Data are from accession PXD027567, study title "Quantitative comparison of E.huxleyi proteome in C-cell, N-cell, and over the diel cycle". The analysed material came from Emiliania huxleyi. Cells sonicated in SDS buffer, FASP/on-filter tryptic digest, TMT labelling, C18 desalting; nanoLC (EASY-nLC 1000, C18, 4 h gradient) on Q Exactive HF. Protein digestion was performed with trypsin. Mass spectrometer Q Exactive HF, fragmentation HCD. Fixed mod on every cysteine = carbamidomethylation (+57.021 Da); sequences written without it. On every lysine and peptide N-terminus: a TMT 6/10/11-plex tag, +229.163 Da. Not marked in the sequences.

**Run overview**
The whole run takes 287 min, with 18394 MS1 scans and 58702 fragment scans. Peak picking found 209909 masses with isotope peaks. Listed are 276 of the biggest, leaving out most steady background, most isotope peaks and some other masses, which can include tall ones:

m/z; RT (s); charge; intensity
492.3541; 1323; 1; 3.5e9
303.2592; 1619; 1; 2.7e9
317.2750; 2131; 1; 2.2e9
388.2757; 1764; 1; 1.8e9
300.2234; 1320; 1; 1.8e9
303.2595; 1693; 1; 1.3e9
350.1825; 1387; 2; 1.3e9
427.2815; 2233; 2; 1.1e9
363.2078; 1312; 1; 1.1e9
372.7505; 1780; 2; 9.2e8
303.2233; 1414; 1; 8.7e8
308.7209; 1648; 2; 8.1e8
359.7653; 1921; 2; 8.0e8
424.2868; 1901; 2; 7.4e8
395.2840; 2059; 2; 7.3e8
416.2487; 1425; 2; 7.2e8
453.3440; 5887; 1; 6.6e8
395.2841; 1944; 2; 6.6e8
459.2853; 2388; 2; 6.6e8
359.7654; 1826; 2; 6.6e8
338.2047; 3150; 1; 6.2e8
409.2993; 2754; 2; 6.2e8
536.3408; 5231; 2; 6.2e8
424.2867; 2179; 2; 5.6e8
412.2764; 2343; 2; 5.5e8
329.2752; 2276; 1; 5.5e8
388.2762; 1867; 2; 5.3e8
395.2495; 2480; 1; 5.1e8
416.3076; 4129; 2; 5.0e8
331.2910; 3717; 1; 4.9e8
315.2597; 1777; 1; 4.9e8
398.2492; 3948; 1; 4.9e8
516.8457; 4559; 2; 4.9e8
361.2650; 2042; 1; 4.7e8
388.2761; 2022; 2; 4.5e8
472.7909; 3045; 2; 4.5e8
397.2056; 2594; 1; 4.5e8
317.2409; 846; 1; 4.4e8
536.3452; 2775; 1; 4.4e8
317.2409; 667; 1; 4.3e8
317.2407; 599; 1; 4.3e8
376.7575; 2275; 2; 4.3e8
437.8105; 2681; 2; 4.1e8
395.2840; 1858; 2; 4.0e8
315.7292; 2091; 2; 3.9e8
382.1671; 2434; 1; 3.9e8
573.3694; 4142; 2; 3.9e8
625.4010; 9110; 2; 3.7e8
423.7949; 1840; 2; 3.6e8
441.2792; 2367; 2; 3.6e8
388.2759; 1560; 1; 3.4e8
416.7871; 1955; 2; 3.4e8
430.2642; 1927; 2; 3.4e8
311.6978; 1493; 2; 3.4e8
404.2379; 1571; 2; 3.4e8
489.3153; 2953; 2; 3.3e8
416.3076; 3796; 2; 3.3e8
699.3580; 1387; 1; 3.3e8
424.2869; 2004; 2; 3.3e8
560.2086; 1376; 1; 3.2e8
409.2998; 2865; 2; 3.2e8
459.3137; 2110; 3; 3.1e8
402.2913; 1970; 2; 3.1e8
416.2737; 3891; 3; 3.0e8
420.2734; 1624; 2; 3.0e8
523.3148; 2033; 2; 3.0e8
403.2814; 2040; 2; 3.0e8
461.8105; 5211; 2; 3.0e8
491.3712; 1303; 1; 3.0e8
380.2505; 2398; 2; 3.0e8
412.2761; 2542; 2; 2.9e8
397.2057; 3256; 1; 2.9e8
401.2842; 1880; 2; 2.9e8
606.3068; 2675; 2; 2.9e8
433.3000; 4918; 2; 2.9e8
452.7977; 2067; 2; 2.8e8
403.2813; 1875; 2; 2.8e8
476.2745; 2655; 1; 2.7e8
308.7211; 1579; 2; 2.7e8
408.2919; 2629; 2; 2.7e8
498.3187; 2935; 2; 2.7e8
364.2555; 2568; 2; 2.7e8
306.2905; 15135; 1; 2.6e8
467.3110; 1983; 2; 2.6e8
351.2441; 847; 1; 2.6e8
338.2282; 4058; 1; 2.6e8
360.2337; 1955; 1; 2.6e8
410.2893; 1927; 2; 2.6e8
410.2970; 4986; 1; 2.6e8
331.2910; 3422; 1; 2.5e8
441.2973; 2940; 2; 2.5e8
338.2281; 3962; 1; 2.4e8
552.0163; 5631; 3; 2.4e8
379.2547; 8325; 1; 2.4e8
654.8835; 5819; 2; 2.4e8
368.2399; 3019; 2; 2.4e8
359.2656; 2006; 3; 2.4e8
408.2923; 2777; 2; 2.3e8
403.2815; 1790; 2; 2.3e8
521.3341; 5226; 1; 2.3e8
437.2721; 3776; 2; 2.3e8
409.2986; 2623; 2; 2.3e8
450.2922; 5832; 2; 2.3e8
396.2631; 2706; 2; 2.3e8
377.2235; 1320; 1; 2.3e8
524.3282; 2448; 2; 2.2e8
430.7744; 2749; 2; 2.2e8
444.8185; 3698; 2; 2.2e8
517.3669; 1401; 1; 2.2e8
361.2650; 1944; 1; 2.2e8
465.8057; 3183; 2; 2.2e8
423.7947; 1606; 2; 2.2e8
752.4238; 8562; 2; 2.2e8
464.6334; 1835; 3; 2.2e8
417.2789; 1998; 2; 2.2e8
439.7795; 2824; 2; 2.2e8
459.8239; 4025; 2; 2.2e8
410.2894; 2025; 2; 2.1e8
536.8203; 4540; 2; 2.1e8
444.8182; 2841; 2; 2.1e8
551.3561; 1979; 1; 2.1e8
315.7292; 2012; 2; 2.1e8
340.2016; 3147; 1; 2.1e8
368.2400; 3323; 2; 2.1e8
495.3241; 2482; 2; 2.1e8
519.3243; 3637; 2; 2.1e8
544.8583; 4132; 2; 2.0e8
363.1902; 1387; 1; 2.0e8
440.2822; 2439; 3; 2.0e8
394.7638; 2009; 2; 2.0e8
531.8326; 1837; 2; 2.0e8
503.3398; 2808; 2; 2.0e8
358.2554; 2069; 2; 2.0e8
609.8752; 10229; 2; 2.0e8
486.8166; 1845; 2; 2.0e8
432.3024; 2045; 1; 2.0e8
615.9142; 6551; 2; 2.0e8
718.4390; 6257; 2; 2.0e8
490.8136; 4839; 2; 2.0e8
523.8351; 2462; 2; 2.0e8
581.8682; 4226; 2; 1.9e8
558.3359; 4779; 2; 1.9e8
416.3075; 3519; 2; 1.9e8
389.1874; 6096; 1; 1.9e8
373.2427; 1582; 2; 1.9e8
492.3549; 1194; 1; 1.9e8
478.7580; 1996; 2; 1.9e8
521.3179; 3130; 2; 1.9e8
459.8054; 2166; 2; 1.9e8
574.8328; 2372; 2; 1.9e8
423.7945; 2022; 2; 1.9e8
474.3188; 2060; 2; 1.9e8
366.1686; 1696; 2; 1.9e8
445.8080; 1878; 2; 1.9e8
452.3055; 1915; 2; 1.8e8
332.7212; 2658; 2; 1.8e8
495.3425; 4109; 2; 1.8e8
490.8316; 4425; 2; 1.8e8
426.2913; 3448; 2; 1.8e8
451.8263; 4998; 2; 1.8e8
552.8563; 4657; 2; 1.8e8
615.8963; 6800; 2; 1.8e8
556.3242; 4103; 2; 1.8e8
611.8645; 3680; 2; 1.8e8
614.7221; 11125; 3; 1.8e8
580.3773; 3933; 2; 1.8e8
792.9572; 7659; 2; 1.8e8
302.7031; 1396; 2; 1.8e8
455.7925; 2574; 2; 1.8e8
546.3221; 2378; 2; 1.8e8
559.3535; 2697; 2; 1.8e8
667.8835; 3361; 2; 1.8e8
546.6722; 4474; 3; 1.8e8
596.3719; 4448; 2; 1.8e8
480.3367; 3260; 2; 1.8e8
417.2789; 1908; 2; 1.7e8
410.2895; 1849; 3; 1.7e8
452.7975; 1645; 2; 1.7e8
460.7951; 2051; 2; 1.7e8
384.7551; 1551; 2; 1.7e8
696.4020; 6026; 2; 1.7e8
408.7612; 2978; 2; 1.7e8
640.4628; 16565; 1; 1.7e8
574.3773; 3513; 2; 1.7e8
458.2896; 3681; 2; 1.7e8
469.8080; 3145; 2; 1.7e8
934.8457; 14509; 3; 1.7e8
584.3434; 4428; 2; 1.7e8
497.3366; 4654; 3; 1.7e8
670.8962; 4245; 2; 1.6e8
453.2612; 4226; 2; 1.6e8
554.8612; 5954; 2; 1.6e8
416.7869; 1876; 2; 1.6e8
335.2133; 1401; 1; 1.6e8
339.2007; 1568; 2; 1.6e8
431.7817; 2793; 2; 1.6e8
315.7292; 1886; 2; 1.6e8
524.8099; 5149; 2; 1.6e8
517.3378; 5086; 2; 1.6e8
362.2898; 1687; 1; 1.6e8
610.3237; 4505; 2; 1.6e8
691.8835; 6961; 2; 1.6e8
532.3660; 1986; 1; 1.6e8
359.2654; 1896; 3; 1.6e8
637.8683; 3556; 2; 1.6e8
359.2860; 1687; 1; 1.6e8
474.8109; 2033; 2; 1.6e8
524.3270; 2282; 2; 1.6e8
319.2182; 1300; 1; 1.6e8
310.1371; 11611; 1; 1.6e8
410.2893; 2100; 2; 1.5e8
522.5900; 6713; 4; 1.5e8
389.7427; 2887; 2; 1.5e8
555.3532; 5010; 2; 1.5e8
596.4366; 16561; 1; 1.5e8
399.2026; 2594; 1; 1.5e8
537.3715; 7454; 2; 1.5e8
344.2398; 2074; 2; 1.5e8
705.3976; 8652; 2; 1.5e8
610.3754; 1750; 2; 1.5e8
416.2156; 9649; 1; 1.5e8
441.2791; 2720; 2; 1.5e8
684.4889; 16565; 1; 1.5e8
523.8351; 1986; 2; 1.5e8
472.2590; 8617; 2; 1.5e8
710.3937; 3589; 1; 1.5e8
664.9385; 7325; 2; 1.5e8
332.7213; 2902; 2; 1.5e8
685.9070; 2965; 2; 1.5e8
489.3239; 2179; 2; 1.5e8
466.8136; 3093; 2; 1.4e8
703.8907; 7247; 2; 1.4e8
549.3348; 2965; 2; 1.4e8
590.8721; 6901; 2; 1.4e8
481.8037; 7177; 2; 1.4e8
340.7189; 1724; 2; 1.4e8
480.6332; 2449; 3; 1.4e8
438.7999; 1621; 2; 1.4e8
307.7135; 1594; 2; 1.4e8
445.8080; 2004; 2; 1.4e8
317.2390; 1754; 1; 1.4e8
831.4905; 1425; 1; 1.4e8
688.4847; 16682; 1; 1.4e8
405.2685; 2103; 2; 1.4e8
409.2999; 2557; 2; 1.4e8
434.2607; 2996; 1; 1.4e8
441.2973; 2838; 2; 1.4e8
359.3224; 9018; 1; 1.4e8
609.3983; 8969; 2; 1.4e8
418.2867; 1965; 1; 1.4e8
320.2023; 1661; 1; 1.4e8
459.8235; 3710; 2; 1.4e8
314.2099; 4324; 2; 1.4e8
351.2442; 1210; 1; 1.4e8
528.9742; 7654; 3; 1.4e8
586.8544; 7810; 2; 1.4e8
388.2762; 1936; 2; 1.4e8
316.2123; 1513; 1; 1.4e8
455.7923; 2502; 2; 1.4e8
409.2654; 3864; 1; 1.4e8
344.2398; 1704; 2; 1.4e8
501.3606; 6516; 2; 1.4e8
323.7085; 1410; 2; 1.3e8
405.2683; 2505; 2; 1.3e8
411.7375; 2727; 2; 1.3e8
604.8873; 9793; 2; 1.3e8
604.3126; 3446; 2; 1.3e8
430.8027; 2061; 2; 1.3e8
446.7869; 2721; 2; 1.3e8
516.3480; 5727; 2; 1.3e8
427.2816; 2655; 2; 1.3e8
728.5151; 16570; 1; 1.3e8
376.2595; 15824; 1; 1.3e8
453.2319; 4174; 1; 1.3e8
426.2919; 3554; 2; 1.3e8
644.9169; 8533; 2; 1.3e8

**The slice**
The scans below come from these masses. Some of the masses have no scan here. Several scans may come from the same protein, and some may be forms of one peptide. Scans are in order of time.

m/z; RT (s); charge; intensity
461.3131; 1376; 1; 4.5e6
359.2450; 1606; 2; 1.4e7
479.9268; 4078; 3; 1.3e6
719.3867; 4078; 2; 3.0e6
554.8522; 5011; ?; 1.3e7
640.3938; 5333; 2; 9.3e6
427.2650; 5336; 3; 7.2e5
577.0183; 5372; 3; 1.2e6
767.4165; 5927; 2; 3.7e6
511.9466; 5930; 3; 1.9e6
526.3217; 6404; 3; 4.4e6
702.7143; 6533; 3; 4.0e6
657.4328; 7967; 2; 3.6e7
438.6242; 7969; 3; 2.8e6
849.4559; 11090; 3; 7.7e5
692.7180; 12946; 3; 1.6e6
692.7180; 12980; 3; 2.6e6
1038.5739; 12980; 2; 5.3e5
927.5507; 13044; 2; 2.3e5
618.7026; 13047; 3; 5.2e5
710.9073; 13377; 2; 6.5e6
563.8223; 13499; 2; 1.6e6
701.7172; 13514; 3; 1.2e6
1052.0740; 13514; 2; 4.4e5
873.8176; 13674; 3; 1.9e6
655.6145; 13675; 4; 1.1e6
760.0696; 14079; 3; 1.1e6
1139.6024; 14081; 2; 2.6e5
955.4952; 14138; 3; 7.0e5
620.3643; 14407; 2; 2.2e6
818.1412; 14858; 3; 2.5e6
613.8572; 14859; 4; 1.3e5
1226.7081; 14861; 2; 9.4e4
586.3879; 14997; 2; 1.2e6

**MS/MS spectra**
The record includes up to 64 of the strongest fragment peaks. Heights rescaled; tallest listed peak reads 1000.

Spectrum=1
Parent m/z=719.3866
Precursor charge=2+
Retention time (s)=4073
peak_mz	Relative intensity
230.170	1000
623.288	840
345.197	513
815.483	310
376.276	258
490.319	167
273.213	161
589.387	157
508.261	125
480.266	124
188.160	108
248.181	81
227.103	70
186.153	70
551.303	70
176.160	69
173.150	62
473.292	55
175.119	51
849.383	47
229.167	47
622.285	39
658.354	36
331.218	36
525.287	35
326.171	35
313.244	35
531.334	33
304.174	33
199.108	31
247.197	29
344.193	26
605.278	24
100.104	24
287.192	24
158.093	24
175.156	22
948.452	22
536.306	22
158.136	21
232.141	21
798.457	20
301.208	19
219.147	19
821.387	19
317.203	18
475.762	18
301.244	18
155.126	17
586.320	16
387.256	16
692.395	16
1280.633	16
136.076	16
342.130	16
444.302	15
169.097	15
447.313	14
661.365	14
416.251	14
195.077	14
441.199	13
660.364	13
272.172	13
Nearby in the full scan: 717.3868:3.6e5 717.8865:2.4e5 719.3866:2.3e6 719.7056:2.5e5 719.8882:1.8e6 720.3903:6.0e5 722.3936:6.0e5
Assignment: DYDPEVNK
ID confidence: near certain, 99%
Source protein: Photosystem I P700 chlorophyll a apoprotein A2 (psaB, Q4G3F5)
Annotation: imm. Y (136.076); internal-PE-CO (199.108); internal-PE (227.103); whole tag (230.170); a1+ (317.203); internal-PEV (326.171); internal-DPE (342.130); b1+ (345.197); y1+ (376.276); internal-DPEV (441.199); y2-NH3+ (473.292); a2+ (480.266); y2+ (490.319); b2+ (508.261); y3+ (589.387); b3-H2O+ (605.278); b3+ (623.288); y5-NH3+ (798.457); y5+ (815.483); a5+ (821.387); b5+ (849.383); b6+ (948.452)

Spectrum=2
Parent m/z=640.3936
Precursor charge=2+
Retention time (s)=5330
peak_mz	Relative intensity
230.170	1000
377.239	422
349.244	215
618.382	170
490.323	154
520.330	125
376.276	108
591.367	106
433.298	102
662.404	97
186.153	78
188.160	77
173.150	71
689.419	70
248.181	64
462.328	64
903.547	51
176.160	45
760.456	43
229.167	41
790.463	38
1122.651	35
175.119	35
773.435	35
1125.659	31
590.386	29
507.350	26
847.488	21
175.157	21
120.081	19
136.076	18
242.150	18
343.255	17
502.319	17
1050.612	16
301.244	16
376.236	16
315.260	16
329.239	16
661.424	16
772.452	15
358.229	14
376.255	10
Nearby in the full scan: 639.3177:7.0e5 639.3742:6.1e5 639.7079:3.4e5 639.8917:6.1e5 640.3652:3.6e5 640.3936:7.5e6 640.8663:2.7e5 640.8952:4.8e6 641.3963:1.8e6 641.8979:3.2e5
Assignment: FIQAASGK
ID confidence: near certain, 99%
Source protein: Photosystem I P700 chlorophyll a apoprotein A2 (psaB, Q4G3F5)
Annotation: imm. F (120.081); whole tag (230.170); internal-IQ (242.150); a1+ (349.244); y1+ (376.276); b1+ (377.239); y2+ (433.298); a2+ (462.328); b2+ (490.323); y3-H2O+ (502.319); y3+ (520.330); a3+ (590.386); y4+ (591.367); b3+ (618.382); a4+ (661.424); y5+ (662.404); b4+ (689.419); b5+ (760.456); y6-H2O+ (772.452); y6-NH3+ (773.435); y6+ (790.463); b6+ (847.488); y7+ (903.547)

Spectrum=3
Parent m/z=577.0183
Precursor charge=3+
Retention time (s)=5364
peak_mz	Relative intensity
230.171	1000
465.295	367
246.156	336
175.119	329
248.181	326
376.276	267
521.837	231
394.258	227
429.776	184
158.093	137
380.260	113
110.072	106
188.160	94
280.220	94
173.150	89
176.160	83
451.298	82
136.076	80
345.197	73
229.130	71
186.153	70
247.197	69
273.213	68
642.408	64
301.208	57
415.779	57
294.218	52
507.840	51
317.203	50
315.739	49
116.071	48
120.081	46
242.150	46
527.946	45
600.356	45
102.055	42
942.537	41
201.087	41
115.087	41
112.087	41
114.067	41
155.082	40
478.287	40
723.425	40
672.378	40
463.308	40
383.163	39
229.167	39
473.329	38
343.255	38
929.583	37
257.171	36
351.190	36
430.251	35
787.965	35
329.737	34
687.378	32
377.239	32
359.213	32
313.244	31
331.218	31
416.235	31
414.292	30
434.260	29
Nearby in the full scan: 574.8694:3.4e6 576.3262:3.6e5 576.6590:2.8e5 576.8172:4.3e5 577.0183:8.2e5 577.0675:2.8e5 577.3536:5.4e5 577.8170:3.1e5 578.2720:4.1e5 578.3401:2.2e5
Assignment: KAEAALLQAEAR
ID confidence: near certain, 99%
Source protein: Uncharacterized protein (EMIHUDRAFT_105187, R1DP39)
Annotation: imm. E (102.055); imm. R-NH3 (112.087); y1-NH3+ (158.093); y1+ (175.119); y2-NH3+ (229.130); whole tag (230.171); y2+ (246.156); b1++ (294.218); b2++ (329.737); b3++ (394.258); b4++ (429.776); b5++ (465.295); b6++ (521.837); b8++ (642.408); y6+ (687.378); b5+ (929.583); y9+ (942.537)

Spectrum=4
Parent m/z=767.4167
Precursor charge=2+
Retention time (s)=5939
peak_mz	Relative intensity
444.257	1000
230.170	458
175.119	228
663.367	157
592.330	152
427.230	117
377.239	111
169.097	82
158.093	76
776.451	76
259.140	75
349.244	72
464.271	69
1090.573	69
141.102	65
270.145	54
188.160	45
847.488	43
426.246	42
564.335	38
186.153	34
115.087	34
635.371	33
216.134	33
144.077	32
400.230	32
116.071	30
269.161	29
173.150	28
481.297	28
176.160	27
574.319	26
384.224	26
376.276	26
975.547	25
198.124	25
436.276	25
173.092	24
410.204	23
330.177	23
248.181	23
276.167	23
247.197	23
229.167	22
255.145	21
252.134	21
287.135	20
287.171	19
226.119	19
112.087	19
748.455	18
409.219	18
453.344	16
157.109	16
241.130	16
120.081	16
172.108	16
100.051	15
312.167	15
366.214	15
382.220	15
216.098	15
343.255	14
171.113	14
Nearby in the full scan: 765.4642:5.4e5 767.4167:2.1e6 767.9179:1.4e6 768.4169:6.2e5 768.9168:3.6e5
Assignment: FSQALAQDPATR
ID confidence: near certain, 99%
Source protein: Photosystem I P700 chlorophyll a apoprotein A2 (psaB, Q4G3F5)
Annotation: imm. R-NH3 (112.087); imm. F (120.081); internal-PA-CO (141.102); y1-H2O+ (157.109); y1-NH3+ (158.093); internal-PA (169.097); internal-AT (173.092); y1+ (175.119); internal-SQ (216.098); whole tag (230.170); internal-PAT-H2O (252.134); y2-NH3+ (259.140); internal-PAT (270.145); y2+ (276.167); internal-SQA (287.135); y3-NH3+ (330.177); a1+ (349.244); b1+ (377.239); internal-QALA (384.224); y4-H2O+ (426.246); y4-NH3+ (427.230); a2+ (436.276); y4+ (444.257); b2+ (464.271); a3+ (564.335); b3-H2O+ (574.319); b3+ (592.330); a4+ (635.371); b4+ (663.367); a5+ (748.455); b5+ (776.451); b6+ (847.488); b7+ (975.547); b8+ (1090.573)

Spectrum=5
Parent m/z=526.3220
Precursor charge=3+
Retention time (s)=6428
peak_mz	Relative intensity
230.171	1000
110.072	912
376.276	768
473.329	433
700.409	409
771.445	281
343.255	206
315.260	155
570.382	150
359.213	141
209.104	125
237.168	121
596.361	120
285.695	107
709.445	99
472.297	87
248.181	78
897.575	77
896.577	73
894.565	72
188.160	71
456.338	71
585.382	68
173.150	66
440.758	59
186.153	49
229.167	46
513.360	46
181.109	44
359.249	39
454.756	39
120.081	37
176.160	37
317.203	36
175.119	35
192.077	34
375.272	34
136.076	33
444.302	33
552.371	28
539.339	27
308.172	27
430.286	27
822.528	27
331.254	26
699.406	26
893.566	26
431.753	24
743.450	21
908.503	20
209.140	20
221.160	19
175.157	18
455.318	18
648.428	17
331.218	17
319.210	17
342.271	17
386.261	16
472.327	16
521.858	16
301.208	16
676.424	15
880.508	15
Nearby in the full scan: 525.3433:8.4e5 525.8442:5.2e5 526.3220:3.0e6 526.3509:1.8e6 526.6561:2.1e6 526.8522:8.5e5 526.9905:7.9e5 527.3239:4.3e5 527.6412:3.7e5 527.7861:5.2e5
Assignment: EILDAHVPPK
ID confidence: near certain, 99%
Source protein: Photosystem I P700 chlorophyll a apoprotein A2 (psaB, Q4G3F5)
Annotation: imm. H (110.072); internal-AH-CO (181.109); internal-AH (209.104); whole tag (230.171); y2++ (237.168); y3++ (285.695); internal-AHV (308.172); a1+ (331.218); b1+ (359.213); y1-NH3+ (359.249); y1+ (376.276); a2+ (444.302); b6++ (454.756); y2-H2O+ (455.318); b2+ (472.297); y2+ (473.329); y3-H2O+ (552.371); y3+ (570.382); b3+ (585.382); b4+ (700.409); a5+ (743.450); b5+ (771.445); a6+ (880.508); b6+ (908.503)

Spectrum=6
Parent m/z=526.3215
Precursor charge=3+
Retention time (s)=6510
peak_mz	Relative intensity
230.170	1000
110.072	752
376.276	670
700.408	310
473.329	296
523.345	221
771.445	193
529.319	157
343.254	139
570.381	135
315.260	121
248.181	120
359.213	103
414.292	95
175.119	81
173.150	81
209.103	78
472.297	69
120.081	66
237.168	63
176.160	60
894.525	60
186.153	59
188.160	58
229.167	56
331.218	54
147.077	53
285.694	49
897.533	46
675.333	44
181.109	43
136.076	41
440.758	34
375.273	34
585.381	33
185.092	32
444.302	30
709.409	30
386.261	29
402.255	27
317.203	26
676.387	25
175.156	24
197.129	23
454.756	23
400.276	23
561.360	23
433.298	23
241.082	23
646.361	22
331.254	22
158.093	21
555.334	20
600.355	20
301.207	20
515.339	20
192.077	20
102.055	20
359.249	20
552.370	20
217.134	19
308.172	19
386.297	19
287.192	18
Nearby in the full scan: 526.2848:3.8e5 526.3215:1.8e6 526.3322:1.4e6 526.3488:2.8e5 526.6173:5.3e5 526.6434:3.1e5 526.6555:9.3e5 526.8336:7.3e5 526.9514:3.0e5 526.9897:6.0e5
The same precursor as scan 5. The peaks in common include that scan's b4+, b5+, b6++, y1+, y2+, y2++, y3+ and y3++.
Assignment: EILDAHVPPK
ID confidence: near certain, 99%
Source protein: Photosystem I P700 chlorophyll a apoprotein A2 (psaB, Q4G3F5)
Annotation: imm. E (102.055); imm. H (110.072); internal-AH-CO (181.109); internal-VP (197.129); internal-AH (209.103); whole tag (230.170); y2++ (237.168); y3++ (285.694); internal-AHV (308.172); a1+ (331.218); b1+ (359.213); y1-NH3+ (359.249); y1+ (376.276); a2+ (444.302); b6++ (454.756); b2+ (472.297); y2+ (473.329); y3-H2O+ (552.370); y3+ (570.381); b3+ (585.381); b4+ (700.408); b5+ (771.445)

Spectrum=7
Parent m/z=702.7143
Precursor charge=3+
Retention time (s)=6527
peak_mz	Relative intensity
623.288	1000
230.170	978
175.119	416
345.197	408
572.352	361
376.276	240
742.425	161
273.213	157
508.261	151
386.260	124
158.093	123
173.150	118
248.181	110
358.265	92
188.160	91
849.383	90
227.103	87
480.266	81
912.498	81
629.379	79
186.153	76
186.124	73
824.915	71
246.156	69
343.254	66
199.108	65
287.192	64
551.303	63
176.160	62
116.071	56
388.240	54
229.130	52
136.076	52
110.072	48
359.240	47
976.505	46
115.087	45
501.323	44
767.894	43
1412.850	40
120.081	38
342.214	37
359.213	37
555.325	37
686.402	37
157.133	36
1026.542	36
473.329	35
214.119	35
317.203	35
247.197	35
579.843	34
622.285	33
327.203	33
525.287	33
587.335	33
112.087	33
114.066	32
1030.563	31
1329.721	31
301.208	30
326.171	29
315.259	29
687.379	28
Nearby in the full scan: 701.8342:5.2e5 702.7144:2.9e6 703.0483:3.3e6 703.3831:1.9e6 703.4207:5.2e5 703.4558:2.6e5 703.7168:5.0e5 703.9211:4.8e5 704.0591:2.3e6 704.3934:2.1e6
Relative to scan 1, this peptide measures about 668.36 Da heavier. Shared peaks include scan 1's b1+, b2+, b3+ and b5+.
Assignment: DYDPEVNKDNVLAR
ID confidence: near certain, 99%
Source protein: Photosystem I P700 chlorophyll a apoprotein A2 (psaB, Q4G3F5)
Annotation: imm. R-NH3 (112.087); imm. Y (136.076); y1-NH3+ (158.093); y1+ (175.119); internal-VN-CO (186.124); internal-PE-CO (199.108); internal-VN (214.119); internal-PE (227.103); y2-NH3+ (229.130); whole tag (230.170); y2+ (246.156); a1+ (317.203); internal-PEV (326.171); internal-NVL (327.203); y3-NH3+ (342.214); b1+ (345.197); y3+ (359.240); a2+ (480.266); b2+ (508.261); y5-NH3+ (555.325); y5+ (572.352); y8++ (579.843); internal-NKD (587.335); b3+ (623.288); y9++ (629.379); internal-VNKD (686.402); y6+ (687.379); y11++ (742.425); b9++ (767.894); b10++ (824.915); b5+ (849.383); internal-PEVNKD (912.498)

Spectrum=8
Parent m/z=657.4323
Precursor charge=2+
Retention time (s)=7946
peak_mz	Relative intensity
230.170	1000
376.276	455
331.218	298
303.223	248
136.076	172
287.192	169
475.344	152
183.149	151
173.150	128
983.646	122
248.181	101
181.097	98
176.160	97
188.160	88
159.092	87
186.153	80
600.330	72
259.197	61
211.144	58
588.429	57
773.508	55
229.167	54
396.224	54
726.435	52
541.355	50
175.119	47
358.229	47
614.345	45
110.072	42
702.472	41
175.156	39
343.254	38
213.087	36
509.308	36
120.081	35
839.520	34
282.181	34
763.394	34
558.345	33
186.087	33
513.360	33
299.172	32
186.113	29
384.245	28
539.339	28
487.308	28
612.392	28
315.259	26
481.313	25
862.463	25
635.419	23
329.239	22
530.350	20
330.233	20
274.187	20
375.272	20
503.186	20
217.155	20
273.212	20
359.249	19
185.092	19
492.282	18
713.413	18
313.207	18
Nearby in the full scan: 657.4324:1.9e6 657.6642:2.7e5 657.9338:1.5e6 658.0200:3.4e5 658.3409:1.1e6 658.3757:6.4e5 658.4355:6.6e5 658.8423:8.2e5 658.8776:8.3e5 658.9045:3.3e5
Assignment: TPIANLVK
ID confidence: near certain, 99%
Source protein: Photosystem I P700 chlorophyll a apoprotein A2 (psaB, Q4G3F5)
Annotation: whole tag (230.170); internal-PIA (282.181); internal-IAN (299.172); a1+ (303.223); b1+ (331.218); y1-NH3+ (359.249); y1+ (376.276); internal-PIAN (396.224); y2+ (475.344); internal-PIANL (509.308); a3+ (513.360); b3+ (541.355); y3+ (588.429); b4+ (612.392); y4+ (702.472); b5+ (726.435); y5+ (773.508); b6+ (839.520); y7+ (983.646)

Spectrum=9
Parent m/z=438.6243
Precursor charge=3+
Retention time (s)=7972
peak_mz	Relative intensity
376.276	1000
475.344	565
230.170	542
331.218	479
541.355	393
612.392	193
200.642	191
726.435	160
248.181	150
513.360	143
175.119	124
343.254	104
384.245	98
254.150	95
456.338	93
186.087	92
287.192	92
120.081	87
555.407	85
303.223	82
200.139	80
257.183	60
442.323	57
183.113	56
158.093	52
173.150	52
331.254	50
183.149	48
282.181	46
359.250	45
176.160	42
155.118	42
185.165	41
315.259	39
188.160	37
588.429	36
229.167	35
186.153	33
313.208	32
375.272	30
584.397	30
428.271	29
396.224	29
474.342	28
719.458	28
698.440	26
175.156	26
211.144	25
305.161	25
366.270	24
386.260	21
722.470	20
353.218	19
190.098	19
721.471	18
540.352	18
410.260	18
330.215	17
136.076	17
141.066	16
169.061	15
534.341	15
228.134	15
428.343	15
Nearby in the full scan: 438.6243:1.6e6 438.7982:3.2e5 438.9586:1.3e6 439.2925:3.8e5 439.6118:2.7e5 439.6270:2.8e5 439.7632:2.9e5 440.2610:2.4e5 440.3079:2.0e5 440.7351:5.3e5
Same neutral mass as scan 8, in a different charge state and at about the same time. The peaks in common include scan 8's b1+, b3+, b4+, b5+, y1+, y2+ and y3+.
Assignment: TPIANLVK
ID confidence: near certain, 99%
Source protein: Photosystem I P700 chlorophyll a apoprotein A2 (psaB, Q4G3F5)
Annotation: internal-AN-CO (158.093); internal-PI-CO (183.149); internal-AN (186.087); internal-NL-CO (200.139); internal-PI (211.144); internal-NL (228.134); whole tag (230.170); internal-PIA (282.181); a1+ (303.223); b1+ (331.218); y1-NH3+ (359.250); y1+ (376.276); internal-PIAN (396.224); b2-H2O+ (410.260); b2+ (428.271); y2+ (475.344); a3+ (513.360); b3+ (541.355); a4+ (584.397); y3+ (588.429); b4+ (612.392); a5+ (698.440); b5+ (726.435)

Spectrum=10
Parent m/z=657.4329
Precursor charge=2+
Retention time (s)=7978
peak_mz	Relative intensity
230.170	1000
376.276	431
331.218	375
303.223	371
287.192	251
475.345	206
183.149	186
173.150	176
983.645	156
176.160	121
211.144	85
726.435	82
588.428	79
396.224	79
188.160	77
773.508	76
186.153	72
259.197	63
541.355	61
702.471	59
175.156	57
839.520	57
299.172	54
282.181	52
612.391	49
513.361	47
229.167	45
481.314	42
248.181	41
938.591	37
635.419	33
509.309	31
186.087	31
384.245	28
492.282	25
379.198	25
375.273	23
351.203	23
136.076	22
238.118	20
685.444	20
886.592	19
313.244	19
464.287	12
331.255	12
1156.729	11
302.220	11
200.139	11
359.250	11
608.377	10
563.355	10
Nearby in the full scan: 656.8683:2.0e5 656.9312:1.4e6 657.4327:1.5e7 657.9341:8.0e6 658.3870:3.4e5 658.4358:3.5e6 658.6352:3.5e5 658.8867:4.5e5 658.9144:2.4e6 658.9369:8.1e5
Same neutral mass as scan 9, in a different charge state and at about the same time. Shared peaks include that scan's b1+, b3+, b4+, b5+, y1+, y2+ and y3+.
Assignment: TPIANLVK
ID confidence: near certain, 99%
Source protein: Photosystem I P700 chlorophyll a apoprotein A2 (psaB, Q4G3F5)
Annotation: internal-PI-CO (183.149); internal-AN (186.087); internal-PI (211.144); whole tag (230.170); internal-PIA (282.181); internal-IAN (299.172); a1+ (303.223); b1+ (331.218); y1-NH3+ (359.250); y1+ (376.276); internal-PIAN (396.224); y2+ (475.345); internal-PIANL (509.309); a3+ (513.361); b3+ (541.355); y3+ (588.428); internal-PIANLV (608.377); b4+ (612.391); y4-NH3+ (685.444); y4+ (702.471); b5+ (726.435); y5+ (773.508); b6+ (839.520); y6+ (886.592); b7+ (938.591); y7+ (983.645)

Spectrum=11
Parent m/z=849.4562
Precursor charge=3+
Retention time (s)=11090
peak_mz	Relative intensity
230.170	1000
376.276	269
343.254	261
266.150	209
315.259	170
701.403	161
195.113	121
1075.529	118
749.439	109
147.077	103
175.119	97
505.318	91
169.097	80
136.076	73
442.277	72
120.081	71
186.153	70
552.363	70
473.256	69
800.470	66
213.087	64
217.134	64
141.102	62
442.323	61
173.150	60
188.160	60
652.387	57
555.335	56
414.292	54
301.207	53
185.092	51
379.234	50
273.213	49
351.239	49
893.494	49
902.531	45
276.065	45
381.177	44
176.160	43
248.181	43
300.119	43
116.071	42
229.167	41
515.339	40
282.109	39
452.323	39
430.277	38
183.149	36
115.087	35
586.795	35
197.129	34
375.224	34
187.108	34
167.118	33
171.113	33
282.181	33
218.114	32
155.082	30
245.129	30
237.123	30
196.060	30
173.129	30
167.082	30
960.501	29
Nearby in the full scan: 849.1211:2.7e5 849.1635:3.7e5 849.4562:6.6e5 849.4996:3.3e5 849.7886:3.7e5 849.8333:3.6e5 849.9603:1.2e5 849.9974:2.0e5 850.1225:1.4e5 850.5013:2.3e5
Assignment: IATADVCDPPALGAAGSPFEK isolated at M+1
ID confidence: near certain, 99%
Source protein: Divinyl chlorophyllide a 8-vinyl-reductase, chloroplastic (EMIHUDRAFT_426672, R1D7A7)
Annotation: imm. F (120.081); whole tag (230.170); internal-PPA (266.150); internal-PAL (282.181); a1+ (315.259); b1+ (343.254); y4++ (375.224); y1+ (376.276); internal-PPAL (379.234); internal-DPPA (381.177); b2+ (414.292); y2+ (505.318); b3+ (515.339); y3+ (652.387); b5+ (701.403); y4+ (749.439); b6+ (800.470); y6+ (893.494); b7+ (960.501); b8+ (1075.529)

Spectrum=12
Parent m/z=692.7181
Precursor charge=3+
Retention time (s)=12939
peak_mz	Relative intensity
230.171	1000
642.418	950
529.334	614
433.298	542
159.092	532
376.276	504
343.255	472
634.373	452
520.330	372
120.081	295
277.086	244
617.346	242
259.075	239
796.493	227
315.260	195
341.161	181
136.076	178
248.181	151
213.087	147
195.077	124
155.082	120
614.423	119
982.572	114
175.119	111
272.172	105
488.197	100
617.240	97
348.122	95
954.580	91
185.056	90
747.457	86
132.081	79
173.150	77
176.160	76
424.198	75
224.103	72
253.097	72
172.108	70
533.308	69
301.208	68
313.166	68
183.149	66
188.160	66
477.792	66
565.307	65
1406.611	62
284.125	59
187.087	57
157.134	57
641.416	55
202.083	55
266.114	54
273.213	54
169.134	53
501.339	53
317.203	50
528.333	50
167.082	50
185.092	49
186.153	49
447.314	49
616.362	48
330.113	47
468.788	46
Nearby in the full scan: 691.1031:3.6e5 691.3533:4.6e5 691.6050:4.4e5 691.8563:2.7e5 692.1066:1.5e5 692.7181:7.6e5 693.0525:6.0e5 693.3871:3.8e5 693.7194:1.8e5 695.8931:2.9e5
Assignment: IWLPGWM(+15.99)EAINSGK
ID confidence: near certain, 99%
Source protein: Photosystem I P700 chlorophyll a apoprotein A2 (psaB, Q4G3F5)
Annotation: internal-PG (155.082); imm. W (159.092); internal-NS (202.083); whole tag (230.171); internal-M(+15.99)E-H2O (259.075); internal-M(+15.99)E (277.086); a1+ (315.260); internal-M(+15.99)EA-H2O (330.113); internal-PGW (341.161); b1+ (343.255); internal-M(+15.99)EA (348.122); y1+ (376.276); y2+ (433.298); internal-PGWM(+15.99) (488.197); a2+ (501.339); y3+ (520.330); b2+ (529.334); a3+ (614.423); y4-H2O+ (616.362); internal-PGWM(+15.99)E (617.240); y4-NH3+ (617.346); y4+ (634.373); b3+ (642.418); y5+ (747.457); b5+ (796.493); a6+ (954.580); b6+ (982.572)

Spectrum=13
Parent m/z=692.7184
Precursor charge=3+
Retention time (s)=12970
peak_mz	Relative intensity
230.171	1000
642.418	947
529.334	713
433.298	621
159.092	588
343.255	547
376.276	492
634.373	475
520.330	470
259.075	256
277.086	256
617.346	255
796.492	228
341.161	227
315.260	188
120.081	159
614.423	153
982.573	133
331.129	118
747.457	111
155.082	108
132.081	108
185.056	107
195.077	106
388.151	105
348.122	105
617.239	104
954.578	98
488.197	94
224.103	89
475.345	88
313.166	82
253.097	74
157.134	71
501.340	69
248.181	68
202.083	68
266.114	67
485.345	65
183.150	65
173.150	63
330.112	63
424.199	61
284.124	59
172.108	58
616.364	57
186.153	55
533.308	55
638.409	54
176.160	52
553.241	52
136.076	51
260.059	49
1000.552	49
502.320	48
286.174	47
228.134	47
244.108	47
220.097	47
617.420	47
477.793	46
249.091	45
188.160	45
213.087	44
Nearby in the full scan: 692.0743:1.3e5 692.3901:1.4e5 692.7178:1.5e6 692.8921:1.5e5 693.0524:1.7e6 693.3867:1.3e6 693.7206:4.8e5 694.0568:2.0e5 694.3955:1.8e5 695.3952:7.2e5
The same precursor as scan 12. The peaks in common include that scan's b3+, b5+, b6+, y1+, y2+, y3+, y4+ and y5+.
Assignment: IWLPGWM(+15.99)EAINSGK
ID confidence: near certain, 99%
Source protein: Photosystem I P700 chlorophyll a apoprotein A2 (psaB, Q4G3F5)
Annotation: internal-PG (155.082); imm. W (159.092); internal-NS (202.083); internal-IN (228.134); whole tag (230.171); internal-GW (244.108); internal-M(+15.99)E-CO (249.091); internal-M(+15.99)E-H2O (259.075); internal-M(+15.99)E (277.086); a1+ (315.260); internal-M(+15.99)EA-H2O (330.112); internal-PGW (341.161); b1+ (343.255); internal-M(+15.99)EA (348.122); y1+ (376.276); y2+ (433.298); internal-PGWM(+15.99) (488.197); a2+ (501.340); y3-H2O+ (502.320); y3+ (520.330); b2+ (529.334); a3+ (614.423); y4-H2O+ (616.364); internal-PGWM(+15.99)E (617.239); y4-NH3+ (617.346); y4+ (634.373); b3+ (642.418); y5+ (747.457); b5+ (796.492); a6+ (954.578); b6+ (982.573)

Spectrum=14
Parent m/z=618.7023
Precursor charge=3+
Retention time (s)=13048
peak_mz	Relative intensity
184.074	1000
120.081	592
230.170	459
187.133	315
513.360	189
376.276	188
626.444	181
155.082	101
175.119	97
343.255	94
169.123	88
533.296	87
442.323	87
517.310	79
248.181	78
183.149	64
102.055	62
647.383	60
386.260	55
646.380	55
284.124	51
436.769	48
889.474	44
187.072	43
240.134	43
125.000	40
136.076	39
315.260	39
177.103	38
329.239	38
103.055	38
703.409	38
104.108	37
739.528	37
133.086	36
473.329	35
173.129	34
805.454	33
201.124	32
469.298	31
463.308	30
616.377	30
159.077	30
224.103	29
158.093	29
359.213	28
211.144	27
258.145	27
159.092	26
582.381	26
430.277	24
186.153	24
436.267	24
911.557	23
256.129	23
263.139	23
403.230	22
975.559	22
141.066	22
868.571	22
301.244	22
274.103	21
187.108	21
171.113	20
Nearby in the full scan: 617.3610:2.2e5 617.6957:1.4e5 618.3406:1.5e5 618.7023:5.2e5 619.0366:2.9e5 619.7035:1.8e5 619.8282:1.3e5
Assignment: LVALLEPGESVSAALR
ID confidence: near certain, 99%
Source protein: GYF domain-containing protein (EHUX00137_LOCUS35977, A0A7S3TC36)
Annotation: imm. E (102.055); y1-NH3+ (158.093); y1+ (175.119); whole tag (230.170); a1+ (315.260); b1+ (343.255); y4+ (430.277); b2+ (442.323); b3+ (513.360); y5+ (517.310); y6+ (616.377); b4+ (626.444); y7+ (703.409); b5+ (739.528); b6+ (868.571); y9+ (889.474)

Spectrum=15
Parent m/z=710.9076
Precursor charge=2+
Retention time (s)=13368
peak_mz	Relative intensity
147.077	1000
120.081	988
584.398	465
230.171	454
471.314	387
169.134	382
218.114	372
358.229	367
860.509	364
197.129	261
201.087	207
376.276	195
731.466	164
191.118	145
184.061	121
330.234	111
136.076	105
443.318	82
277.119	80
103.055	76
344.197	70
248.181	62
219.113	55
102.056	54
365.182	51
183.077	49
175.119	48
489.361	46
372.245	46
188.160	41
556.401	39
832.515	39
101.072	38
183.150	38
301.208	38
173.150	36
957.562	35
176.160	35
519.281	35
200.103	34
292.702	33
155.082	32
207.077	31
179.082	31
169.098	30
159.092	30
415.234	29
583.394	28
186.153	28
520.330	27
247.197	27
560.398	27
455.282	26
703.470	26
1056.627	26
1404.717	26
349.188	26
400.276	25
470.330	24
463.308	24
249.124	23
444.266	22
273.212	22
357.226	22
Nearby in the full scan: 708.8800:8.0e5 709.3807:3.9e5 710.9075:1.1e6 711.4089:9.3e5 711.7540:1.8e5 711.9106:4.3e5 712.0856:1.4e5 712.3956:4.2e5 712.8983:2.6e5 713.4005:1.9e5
Assignment: QILFEPVFAQ
ID confidence: near certain, 99%
Source protein: Photosystem I P700 chlorophyll a apoprotein A2 (psaB, Q4G3F5)
Annotation: imm. Q (101.072); imm. E (102.056); imm. F (120.081); y1+ (147.077); internal-PV-CO (169.134); internal-FA-CO (191.118); internal-PV (197.129); y2-H2O+ (200.103); y2-NH3+ (201.087); y2+ (218.114); internal-FA (219.113); whole tag (230.171); internal-FE-CO (249.124); internal-FE (277.119); a1+ (330.234); internal-PVF (344.197); b1+ (358.229); y3+ (365.182); internal-PVFA (415.234); a2+ (443.318); b2+ (471.314); a3+ (556.401); b3+ (584.398); a4+ (703.470); b4+ (731.466); a5+ (832.515); b5+ (860.509); b6+ (957.562); b7+ (1056.627)

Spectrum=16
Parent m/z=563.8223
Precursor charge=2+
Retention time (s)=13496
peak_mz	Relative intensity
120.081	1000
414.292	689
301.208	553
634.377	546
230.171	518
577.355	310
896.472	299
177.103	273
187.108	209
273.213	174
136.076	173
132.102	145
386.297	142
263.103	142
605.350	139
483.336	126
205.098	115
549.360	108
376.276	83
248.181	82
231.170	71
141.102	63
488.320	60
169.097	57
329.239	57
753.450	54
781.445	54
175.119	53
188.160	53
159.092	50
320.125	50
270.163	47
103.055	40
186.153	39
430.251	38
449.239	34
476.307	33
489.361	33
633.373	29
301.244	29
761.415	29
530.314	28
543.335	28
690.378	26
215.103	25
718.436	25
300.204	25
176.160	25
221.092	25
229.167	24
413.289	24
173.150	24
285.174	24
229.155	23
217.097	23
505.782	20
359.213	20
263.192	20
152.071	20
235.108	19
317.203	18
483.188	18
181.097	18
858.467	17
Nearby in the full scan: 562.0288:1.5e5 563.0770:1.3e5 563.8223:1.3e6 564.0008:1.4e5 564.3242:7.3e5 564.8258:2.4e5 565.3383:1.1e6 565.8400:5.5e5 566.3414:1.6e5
Assignment: ALYGFDVL
ID confidence: near certain, 99%
Source protein: Photosystem I P700 chlorophyll a apoprotein A2 (psaB, Q4G3F5)
Annotation: imm. F (120.081); y1+ (132.102); imm. Y (136.076); internal-GF-CO (177.103); internal-DV-CO (187.108); internal-GF (205.098); internal-DV (215.103); internal-YG (221.092); whole tag (230.171); y2+ (231.170); internal-FD-CO (235.108); internal-FD (263.103); a1+ (273.213); b1+ (301.208); internal-GFD (320.125); a2+ (386.297); b2+ (414.292); internal-YGFD (483.188); a3+ (549.360); b3+ (577.355); b4+ (634.377); a5+ (753.450); b5+ (781.445); b6+ (896.472)

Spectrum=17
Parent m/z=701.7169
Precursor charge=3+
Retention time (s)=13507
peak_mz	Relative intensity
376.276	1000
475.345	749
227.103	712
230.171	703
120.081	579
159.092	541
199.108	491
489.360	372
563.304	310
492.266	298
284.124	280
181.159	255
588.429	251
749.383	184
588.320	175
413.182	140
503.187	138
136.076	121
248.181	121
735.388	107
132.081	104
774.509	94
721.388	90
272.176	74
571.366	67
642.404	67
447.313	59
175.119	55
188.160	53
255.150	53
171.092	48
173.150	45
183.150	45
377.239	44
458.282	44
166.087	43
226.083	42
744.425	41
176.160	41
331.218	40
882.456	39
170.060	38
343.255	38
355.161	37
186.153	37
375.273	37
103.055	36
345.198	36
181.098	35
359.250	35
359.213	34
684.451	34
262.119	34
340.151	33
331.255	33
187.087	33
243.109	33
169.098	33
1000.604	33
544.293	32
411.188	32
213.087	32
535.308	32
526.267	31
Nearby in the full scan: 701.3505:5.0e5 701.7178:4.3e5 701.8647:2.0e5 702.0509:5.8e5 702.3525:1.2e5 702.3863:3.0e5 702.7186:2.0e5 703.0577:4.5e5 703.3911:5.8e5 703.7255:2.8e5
Assignment: FDAWPEGAPEWLVK
ID confidence: near certain, 99%
Source protein: Divinyl chlorophyllide a 8-vinyl-reductase, chloroplastic (EMIHUDRAFT_426672, R1D7A7)
Annotation: imm. F (120.081); imm. W (159.092); internal-AP (169.098); internal-PE-CO (199.108); internal-PE (227.103); whole tag (230.171); internal-PEG (284.124); internal-PEGA (355.161); y1-NH3+ (359.250); y1+ (376.276); b1+ (377.239); internal-WPE (413.182); y2+ (475.345); b2+ (492.266); internal-PEWL (526.267); a3+ (535.308); b3+ (563.304); y3+ (588.429); a4+ (721.388); b4+ (749.383); y4+ (774.509); y6+ (1000.604)

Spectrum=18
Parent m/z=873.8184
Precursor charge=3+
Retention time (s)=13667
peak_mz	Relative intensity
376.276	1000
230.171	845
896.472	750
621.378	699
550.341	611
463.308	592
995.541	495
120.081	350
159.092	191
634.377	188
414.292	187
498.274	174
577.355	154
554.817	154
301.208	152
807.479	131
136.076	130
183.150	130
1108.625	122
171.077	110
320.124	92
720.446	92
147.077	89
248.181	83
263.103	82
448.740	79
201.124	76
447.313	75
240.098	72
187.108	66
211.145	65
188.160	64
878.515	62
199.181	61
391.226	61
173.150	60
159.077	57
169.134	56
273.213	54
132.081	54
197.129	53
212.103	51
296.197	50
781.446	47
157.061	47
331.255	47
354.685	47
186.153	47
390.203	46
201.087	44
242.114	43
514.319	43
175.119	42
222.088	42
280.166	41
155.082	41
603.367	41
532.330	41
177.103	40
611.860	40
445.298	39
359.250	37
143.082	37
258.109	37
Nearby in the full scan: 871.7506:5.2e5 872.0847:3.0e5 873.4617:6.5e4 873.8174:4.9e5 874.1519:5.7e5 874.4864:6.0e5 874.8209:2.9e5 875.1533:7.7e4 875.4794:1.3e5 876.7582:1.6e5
Relative to scan 16, this peptide measures about 1492.80 Da heavier. Shared peaks include that scan's b1+, b2+, b3+, b4+, b5+ and b6+.
Assignment: ALYGFDVLLSSSTSAASVASSK
ID confidence: near certain, 99%
Source protein: Photosystem I P700 chlorophyll a apoprotein A2 (psaB, Q4G3F5)
Annotation: imm. F (120.081); imm. Y (136.076); internal-AA (143.082); internal-SA (159.077); internal-SV (187.108); internal-LS (201.124); whole tag (230.171); internal-FD (263.103); a1+ (273.213); b1+ (301.208); internal-GFD (320.124); y1-NH3+ (359.250); y1+ (376.276); b2+ (414.292); y2-H2O+ (445.298); y2+ (463.308); y3-H2O+ (532.330); y3+ (550.341); b3+ (577.355); y4-H2O+ (603.367); y4+ (621.378); b4+ (634.377); y5+ (720.446); b5+ (781.446); y6+ (807.479); y7+ (878.515); b6+ (896.472); b7+ (995.541); b8+ (1108.625)

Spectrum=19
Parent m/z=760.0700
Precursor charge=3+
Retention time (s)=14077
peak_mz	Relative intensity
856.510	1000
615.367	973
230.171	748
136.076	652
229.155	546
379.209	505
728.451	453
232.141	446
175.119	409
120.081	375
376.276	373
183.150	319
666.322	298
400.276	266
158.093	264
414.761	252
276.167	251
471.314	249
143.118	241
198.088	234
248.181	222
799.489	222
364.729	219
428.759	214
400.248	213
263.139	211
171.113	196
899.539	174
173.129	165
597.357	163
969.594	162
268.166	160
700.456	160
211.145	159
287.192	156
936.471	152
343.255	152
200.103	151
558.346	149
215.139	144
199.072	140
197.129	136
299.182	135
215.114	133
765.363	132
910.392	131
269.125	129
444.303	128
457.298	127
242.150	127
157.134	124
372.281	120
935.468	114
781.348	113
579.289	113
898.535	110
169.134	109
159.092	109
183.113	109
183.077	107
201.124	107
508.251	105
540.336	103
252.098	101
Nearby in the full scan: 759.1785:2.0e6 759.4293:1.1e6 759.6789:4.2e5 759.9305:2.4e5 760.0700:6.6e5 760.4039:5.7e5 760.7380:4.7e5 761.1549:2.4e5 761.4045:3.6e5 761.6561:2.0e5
Assignment: GLASGLAGLAQSLEDSAEFGR
ID confidence: near certain, 99%
Source protein: Divinyl chlorophyllide a 8-vinyl-reductase, chloroplastic (EMIHUDRAFT_426672, R1D7A7)
Annotation: imm. F (120.081); internal-GL-CO (143.118); y1-NH3+ (158.093); internal-GL (171.113); internal-SL-CO (173.129); y1+ (175.119); internal-SL-H2O (183.113); internal-AQ (200.103); internal-SL (201.124); y2-NH3+ (215.114); whole tag (230.171); y2+ (232.141); internal-GLA (242.150); b1+ (287.192); a2+ (372.281); y3+ (379.209); b2+ (400.276); b3+ (471.314); y4+ (508.251); b4-H2O+ (540.336); b4+ (558.346); y5+ (579.289); b5-H2O+ (597.357); b5+ (615.367); y6+ (666.322); a6+ (700.456); b6+ (728.451); y7+ (781.348); b7+ (799.489); b8+ (856.510); y8+ (910.392); b9+ (969.594)

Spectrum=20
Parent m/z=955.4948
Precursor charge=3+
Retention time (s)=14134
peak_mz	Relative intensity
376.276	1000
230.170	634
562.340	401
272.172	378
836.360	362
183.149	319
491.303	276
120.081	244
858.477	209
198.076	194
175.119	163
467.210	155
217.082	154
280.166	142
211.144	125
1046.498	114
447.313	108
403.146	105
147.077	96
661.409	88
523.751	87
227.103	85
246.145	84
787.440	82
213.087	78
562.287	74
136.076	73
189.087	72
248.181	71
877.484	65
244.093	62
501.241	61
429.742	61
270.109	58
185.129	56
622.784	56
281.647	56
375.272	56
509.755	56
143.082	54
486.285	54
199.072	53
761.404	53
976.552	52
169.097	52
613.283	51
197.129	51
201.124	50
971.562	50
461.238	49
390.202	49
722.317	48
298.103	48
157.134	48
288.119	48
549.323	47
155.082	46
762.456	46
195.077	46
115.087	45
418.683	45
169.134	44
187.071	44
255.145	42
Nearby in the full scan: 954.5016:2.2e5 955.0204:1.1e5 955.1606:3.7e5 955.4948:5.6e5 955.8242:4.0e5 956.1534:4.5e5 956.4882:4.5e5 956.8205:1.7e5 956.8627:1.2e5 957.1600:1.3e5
Assignment: CATCNPISEADLAAALVDTVADK isolated at M+1
ID confidence: near certain, 99%
Source protein: Divinyl chlorophyllide a 8-vinyl-reductase, chloroplastic (EMIHUDRAFT_426672, R1D7A7)
Annotation: whole tag (230.170); internal-SEA-H2O (270.109); internal-SEA (288.119); y1+ (376.276); b1+ (390.202); internal-SEAD (403.146); b2+ (461.238); y2+ (491.303); b3+ (562.287); y3+ (562.340); internal-PISEAD (613.283); y4+ (661.409); b4+ (722.317); y5+ (762.456); b5+ (836.360); y6+ (877.484); y7+ (976.552); b7+ (1046.498)

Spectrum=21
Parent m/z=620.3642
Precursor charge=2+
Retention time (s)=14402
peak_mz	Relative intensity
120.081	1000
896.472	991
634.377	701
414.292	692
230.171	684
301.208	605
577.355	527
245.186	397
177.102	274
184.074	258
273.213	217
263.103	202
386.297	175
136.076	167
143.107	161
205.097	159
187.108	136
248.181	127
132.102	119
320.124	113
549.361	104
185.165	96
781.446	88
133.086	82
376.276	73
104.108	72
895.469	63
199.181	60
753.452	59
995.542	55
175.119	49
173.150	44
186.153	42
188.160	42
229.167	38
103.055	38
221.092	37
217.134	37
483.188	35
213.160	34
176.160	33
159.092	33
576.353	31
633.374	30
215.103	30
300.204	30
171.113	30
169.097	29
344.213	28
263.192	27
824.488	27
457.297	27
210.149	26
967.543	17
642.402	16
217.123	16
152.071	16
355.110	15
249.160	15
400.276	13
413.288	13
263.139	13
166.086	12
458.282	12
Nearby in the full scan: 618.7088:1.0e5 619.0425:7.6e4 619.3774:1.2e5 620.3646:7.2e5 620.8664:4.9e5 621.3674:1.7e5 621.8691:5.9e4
Compared with scan 16, this peptide measures about 113.08 Da heavier. The peaks in common include that scan's b1+, b2+, b3+, b4+, b5+, b6+ and y1+.
Assignment: ALYGFDVLL
ID confidence: near certain, 99%
Source protein: Photosystem I P700 chlorophyll a apoprotein A2 (psaB, Q4G3F5)
Annotation: imm. F (120.081); y1+ (132.102); imm. Y (136.076); internal-GF-CO (177.102); internal-VL-CO (185.165); internal-DV-CO (187.108); internal-GF (205.097); internal-VL (213.160); internal-DV (215.103); internal-YG (221.092); whole tag (230.171); y2+ (245.186); internal-FD (263.103); a1+ (273.213); b1+ (301.208); internal-GFD (320.124); a2+ (386.297); b2+ (414.292); internal-YGFD (483.188); a3+ (549.361); b3+ (577.355); b4+ (634.377); a5+ (753.452); b5+ (781.446); b6+ (896.472); a7+ (967.543); b7+ (995.542)

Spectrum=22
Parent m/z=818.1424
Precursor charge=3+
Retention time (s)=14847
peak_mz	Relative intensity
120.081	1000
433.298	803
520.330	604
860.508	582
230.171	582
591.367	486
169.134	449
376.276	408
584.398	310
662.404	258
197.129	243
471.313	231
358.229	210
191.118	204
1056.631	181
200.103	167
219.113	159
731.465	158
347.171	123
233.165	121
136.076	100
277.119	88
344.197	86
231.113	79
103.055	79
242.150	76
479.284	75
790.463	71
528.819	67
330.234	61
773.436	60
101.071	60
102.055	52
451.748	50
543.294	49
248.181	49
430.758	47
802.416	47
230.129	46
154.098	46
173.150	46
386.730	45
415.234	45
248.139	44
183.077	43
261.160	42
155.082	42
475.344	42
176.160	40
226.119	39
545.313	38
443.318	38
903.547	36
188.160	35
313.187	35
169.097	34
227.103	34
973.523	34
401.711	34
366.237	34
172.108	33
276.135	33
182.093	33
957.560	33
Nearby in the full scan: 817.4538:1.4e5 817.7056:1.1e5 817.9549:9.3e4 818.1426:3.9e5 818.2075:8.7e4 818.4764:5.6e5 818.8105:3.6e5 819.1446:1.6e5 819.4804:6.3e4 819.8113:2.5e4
Relative to scan 15, the neutral mass is about 1031.60 Da heavier. Shared peaks include that scan's b1+, b2+, b3+, b4+, b5+, b6+ and b7+.
Assignment: QILFEPVFAQFIQAASGK
ID confidence: near certain, 99%
Source protein: Photosystem I P700 chlorophyll a apoprotein A2 (psaB, Q4G3F5)
Annotation: imm. Q (101.071); imm. E (102.055); imm. F (120.081); internal-PV-CO (169.134); internal-AQ-CO (172.108); internal-FA-CO (191.118); internal-PV (197.129); internal-AQ (200.103); internal-FA (219.113); internal-EP (227.103); whole tag (230.171); internal-LF-CO (233.165); internal-IQ (242.150); internal-QF-CO (248.139); internal-LF (261.160); internal-QF (276.135); internal-FE (277.119); internal-IQA (313.187); a1+ (330.234); internal-PVF (344.197); internal-FAQ (347.171); b1+ (358.229); y1+ (376.276); y6-H2O++ (386.730); internal-PVFA (415.234); y2+ (433.298); a2+ (443.318); b2+ (471.313); y3+ (520.330); internal-PVFAQ (543.294); b3+ (584.398); y4+ (591.367); y5+ (662.404); b4+ (731.465); y6-NH3+ (773.436); y6+ (790.463); b5+ (860.508); y7+ (903.547); b6+ (957.560); b7+ (1056.631)

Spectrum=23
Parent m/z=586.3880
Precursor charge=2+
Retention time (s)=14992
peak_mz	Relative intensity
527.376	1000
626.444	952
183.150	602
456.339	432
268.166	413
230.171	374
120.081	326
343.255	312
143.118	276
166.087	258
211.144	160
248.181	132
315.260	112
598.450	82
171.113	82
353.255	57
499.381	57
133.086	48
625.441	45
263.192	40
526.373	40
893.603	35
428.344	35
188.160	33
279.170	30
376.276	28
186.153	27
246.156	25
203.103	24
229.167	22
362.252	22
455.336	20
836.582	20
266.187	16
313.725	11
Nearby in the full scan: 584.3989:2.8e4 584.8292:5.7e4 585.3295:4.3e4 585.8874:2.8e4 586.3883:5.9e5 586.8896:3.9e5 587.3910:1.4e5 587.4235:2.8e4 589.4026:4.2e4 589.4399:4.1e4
Assignment: LLAVPIGLF
ID confidence: near certain, 99%
Source protein: Divinyl chlorophyllide a 8-vinyl-reductase, chloroplastic (EMIHUDRAFT_426672, R1D7A7)
Annotation: imm. F (120.081); internal-AV-CO (143.118); y1+ (166.087); internal-AV (171.113); internal-PI-CO (183.150); internal-PI (211.144); whole tag (230.171); internal-AVP (268.166); y2+ (279.170); a1+ (315.260); b1+ (343.255); a2+ (428.344); b2+ (456.339); a3+ (499.381); b3+ (527.376); a4+ (598.450); b4+ (626.444); b6+ (836.582); b7+ (893.603)

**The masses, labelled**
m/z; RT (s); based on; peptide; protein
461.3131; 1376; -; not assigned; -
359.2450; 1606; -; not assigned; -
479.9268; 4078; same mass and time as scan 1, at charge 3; DYDPEVNK; psaB
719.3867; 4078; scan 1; DYDPEVNK; psaB
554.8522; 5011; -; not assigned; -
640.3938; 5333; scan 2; FIQAASGK; psaB
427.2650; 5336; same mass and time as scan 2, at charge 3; FIQAASGK; psaB
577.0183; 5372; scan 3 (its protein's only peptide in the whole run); KAEAALLQAEAR; Uncharacterized protein (R1DP39) (rests on one peptide)
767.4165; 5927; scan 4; FSQALAQDPATR; psaB
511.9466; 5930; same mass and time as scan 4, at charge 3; FSQALAQDPATR; psaB
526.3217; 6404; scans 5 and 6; EILDAHVPPK; psaB
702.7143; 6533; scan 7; DYDPEVNKDNVLAR; psaB
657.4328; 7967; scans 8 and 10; TPIANLVK; psaB
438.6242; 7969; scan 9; TPIANLVK; psaB
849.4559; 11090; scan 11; IATADVCDPPALGAAGSPFEK isolated at M+1; Divinyl chlorophyllide a 8-vinyl-reductase, chloroplastic (R1D7A7)
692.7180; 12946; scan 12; IWLPGWM(+15.99)EAINSGK; psaB
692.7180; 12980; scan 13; IWLPGWM(+15.99)EAINSGK; psaB
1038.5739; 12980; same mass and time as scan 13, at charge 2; IWLPGWM(+15.99)EAINSGK; psaB
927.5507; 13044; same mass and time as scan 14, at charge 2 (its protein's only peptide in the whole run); LVALLEPGESVSAALR; GYF domain-containing protein (A0A7S3TC36) (rests on one peptide)
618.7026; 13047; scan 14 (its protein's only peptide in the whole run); LVALLEPGESVSAALR; GYF domain-containing protein (A0A7S3TC36) (rests on one peptide)
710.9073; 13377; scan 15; QILFEPVFAQ; psaB
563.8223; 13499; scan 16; ALYGFDVL; psaB
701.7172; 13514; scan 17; FDAWPEGAPEWLVK; Divinyl chlorophyllide a 8-vinyl-reductase, chloroplastic (R1D7A7)
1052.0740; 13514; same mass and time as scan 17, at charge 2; FDAWPEGAPEWLVK; Divinyl chlorophyllide a 8-vinyl-reductase, chloroplastic (R1D7A7)
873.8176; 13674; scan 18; ALYGFDVLLSSSTSAASVASSK; psaB
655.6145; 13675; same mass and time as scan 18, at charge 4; ALYGFDVLLSSSTSAASVASSK; psaB
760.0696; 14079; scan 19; GLASGLAGLAQSLEDSAEFGR; Divinyl chlorophyllide a 8-vinyl-reductase, chloroplastic (R1D7A7)
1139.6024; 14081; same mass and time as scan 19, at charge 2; GLASGLAGLAQSLEDSAEFGR; Divinyl chlorophyllide a 8-vinyl-reductase, chloroplastic (R1D7A7)
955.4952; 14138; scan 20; CATCNPISEADLAAALVDTVADK isolated at M+1; Divinyl chlorophyllide a 8-vinyl-reductase, chloroplastic (R1D7A7)
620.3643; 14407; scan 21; ALYGFDVLL; psaB
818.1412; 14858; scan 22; QILFEPVFAQFIQAASGK; psaB
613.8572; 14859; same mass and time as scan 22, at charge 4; QILFEPVFAQFIQAASGK; psaB
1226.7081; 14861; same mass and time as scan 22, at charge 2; QILFEPVFAQFIQAASGK; psaB
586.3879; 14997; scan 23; LLAVPIGLF; Divinyl chlorophyllide a 8-vinyl-reductase, chloroplastic (R1D7A7)

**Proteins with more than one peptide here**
- Scans 1, 2, 4, 5, 6, 7, 8, 9, 10, 12, 13, 15, 16, 18, 21 and 22: 12 peptides of Photosystem I P700 chlorophyll a apoprotein A2 (psaB, Q4G3F5). These scans cover residues 8-19, 303-312, 397-410, 452-505 and 685-692 of its 734 residues.
- Scans 11, 17, 19, 20 and 23: 5 peptides of Divinyl chlorophyllide a 8-vinyl-reductase, chloroplastic (EMIHUDRAFT_426672, R1D7A7). These scans cover residues 97-117, 235-257, 293-301 and 321-355 of its 404 residues.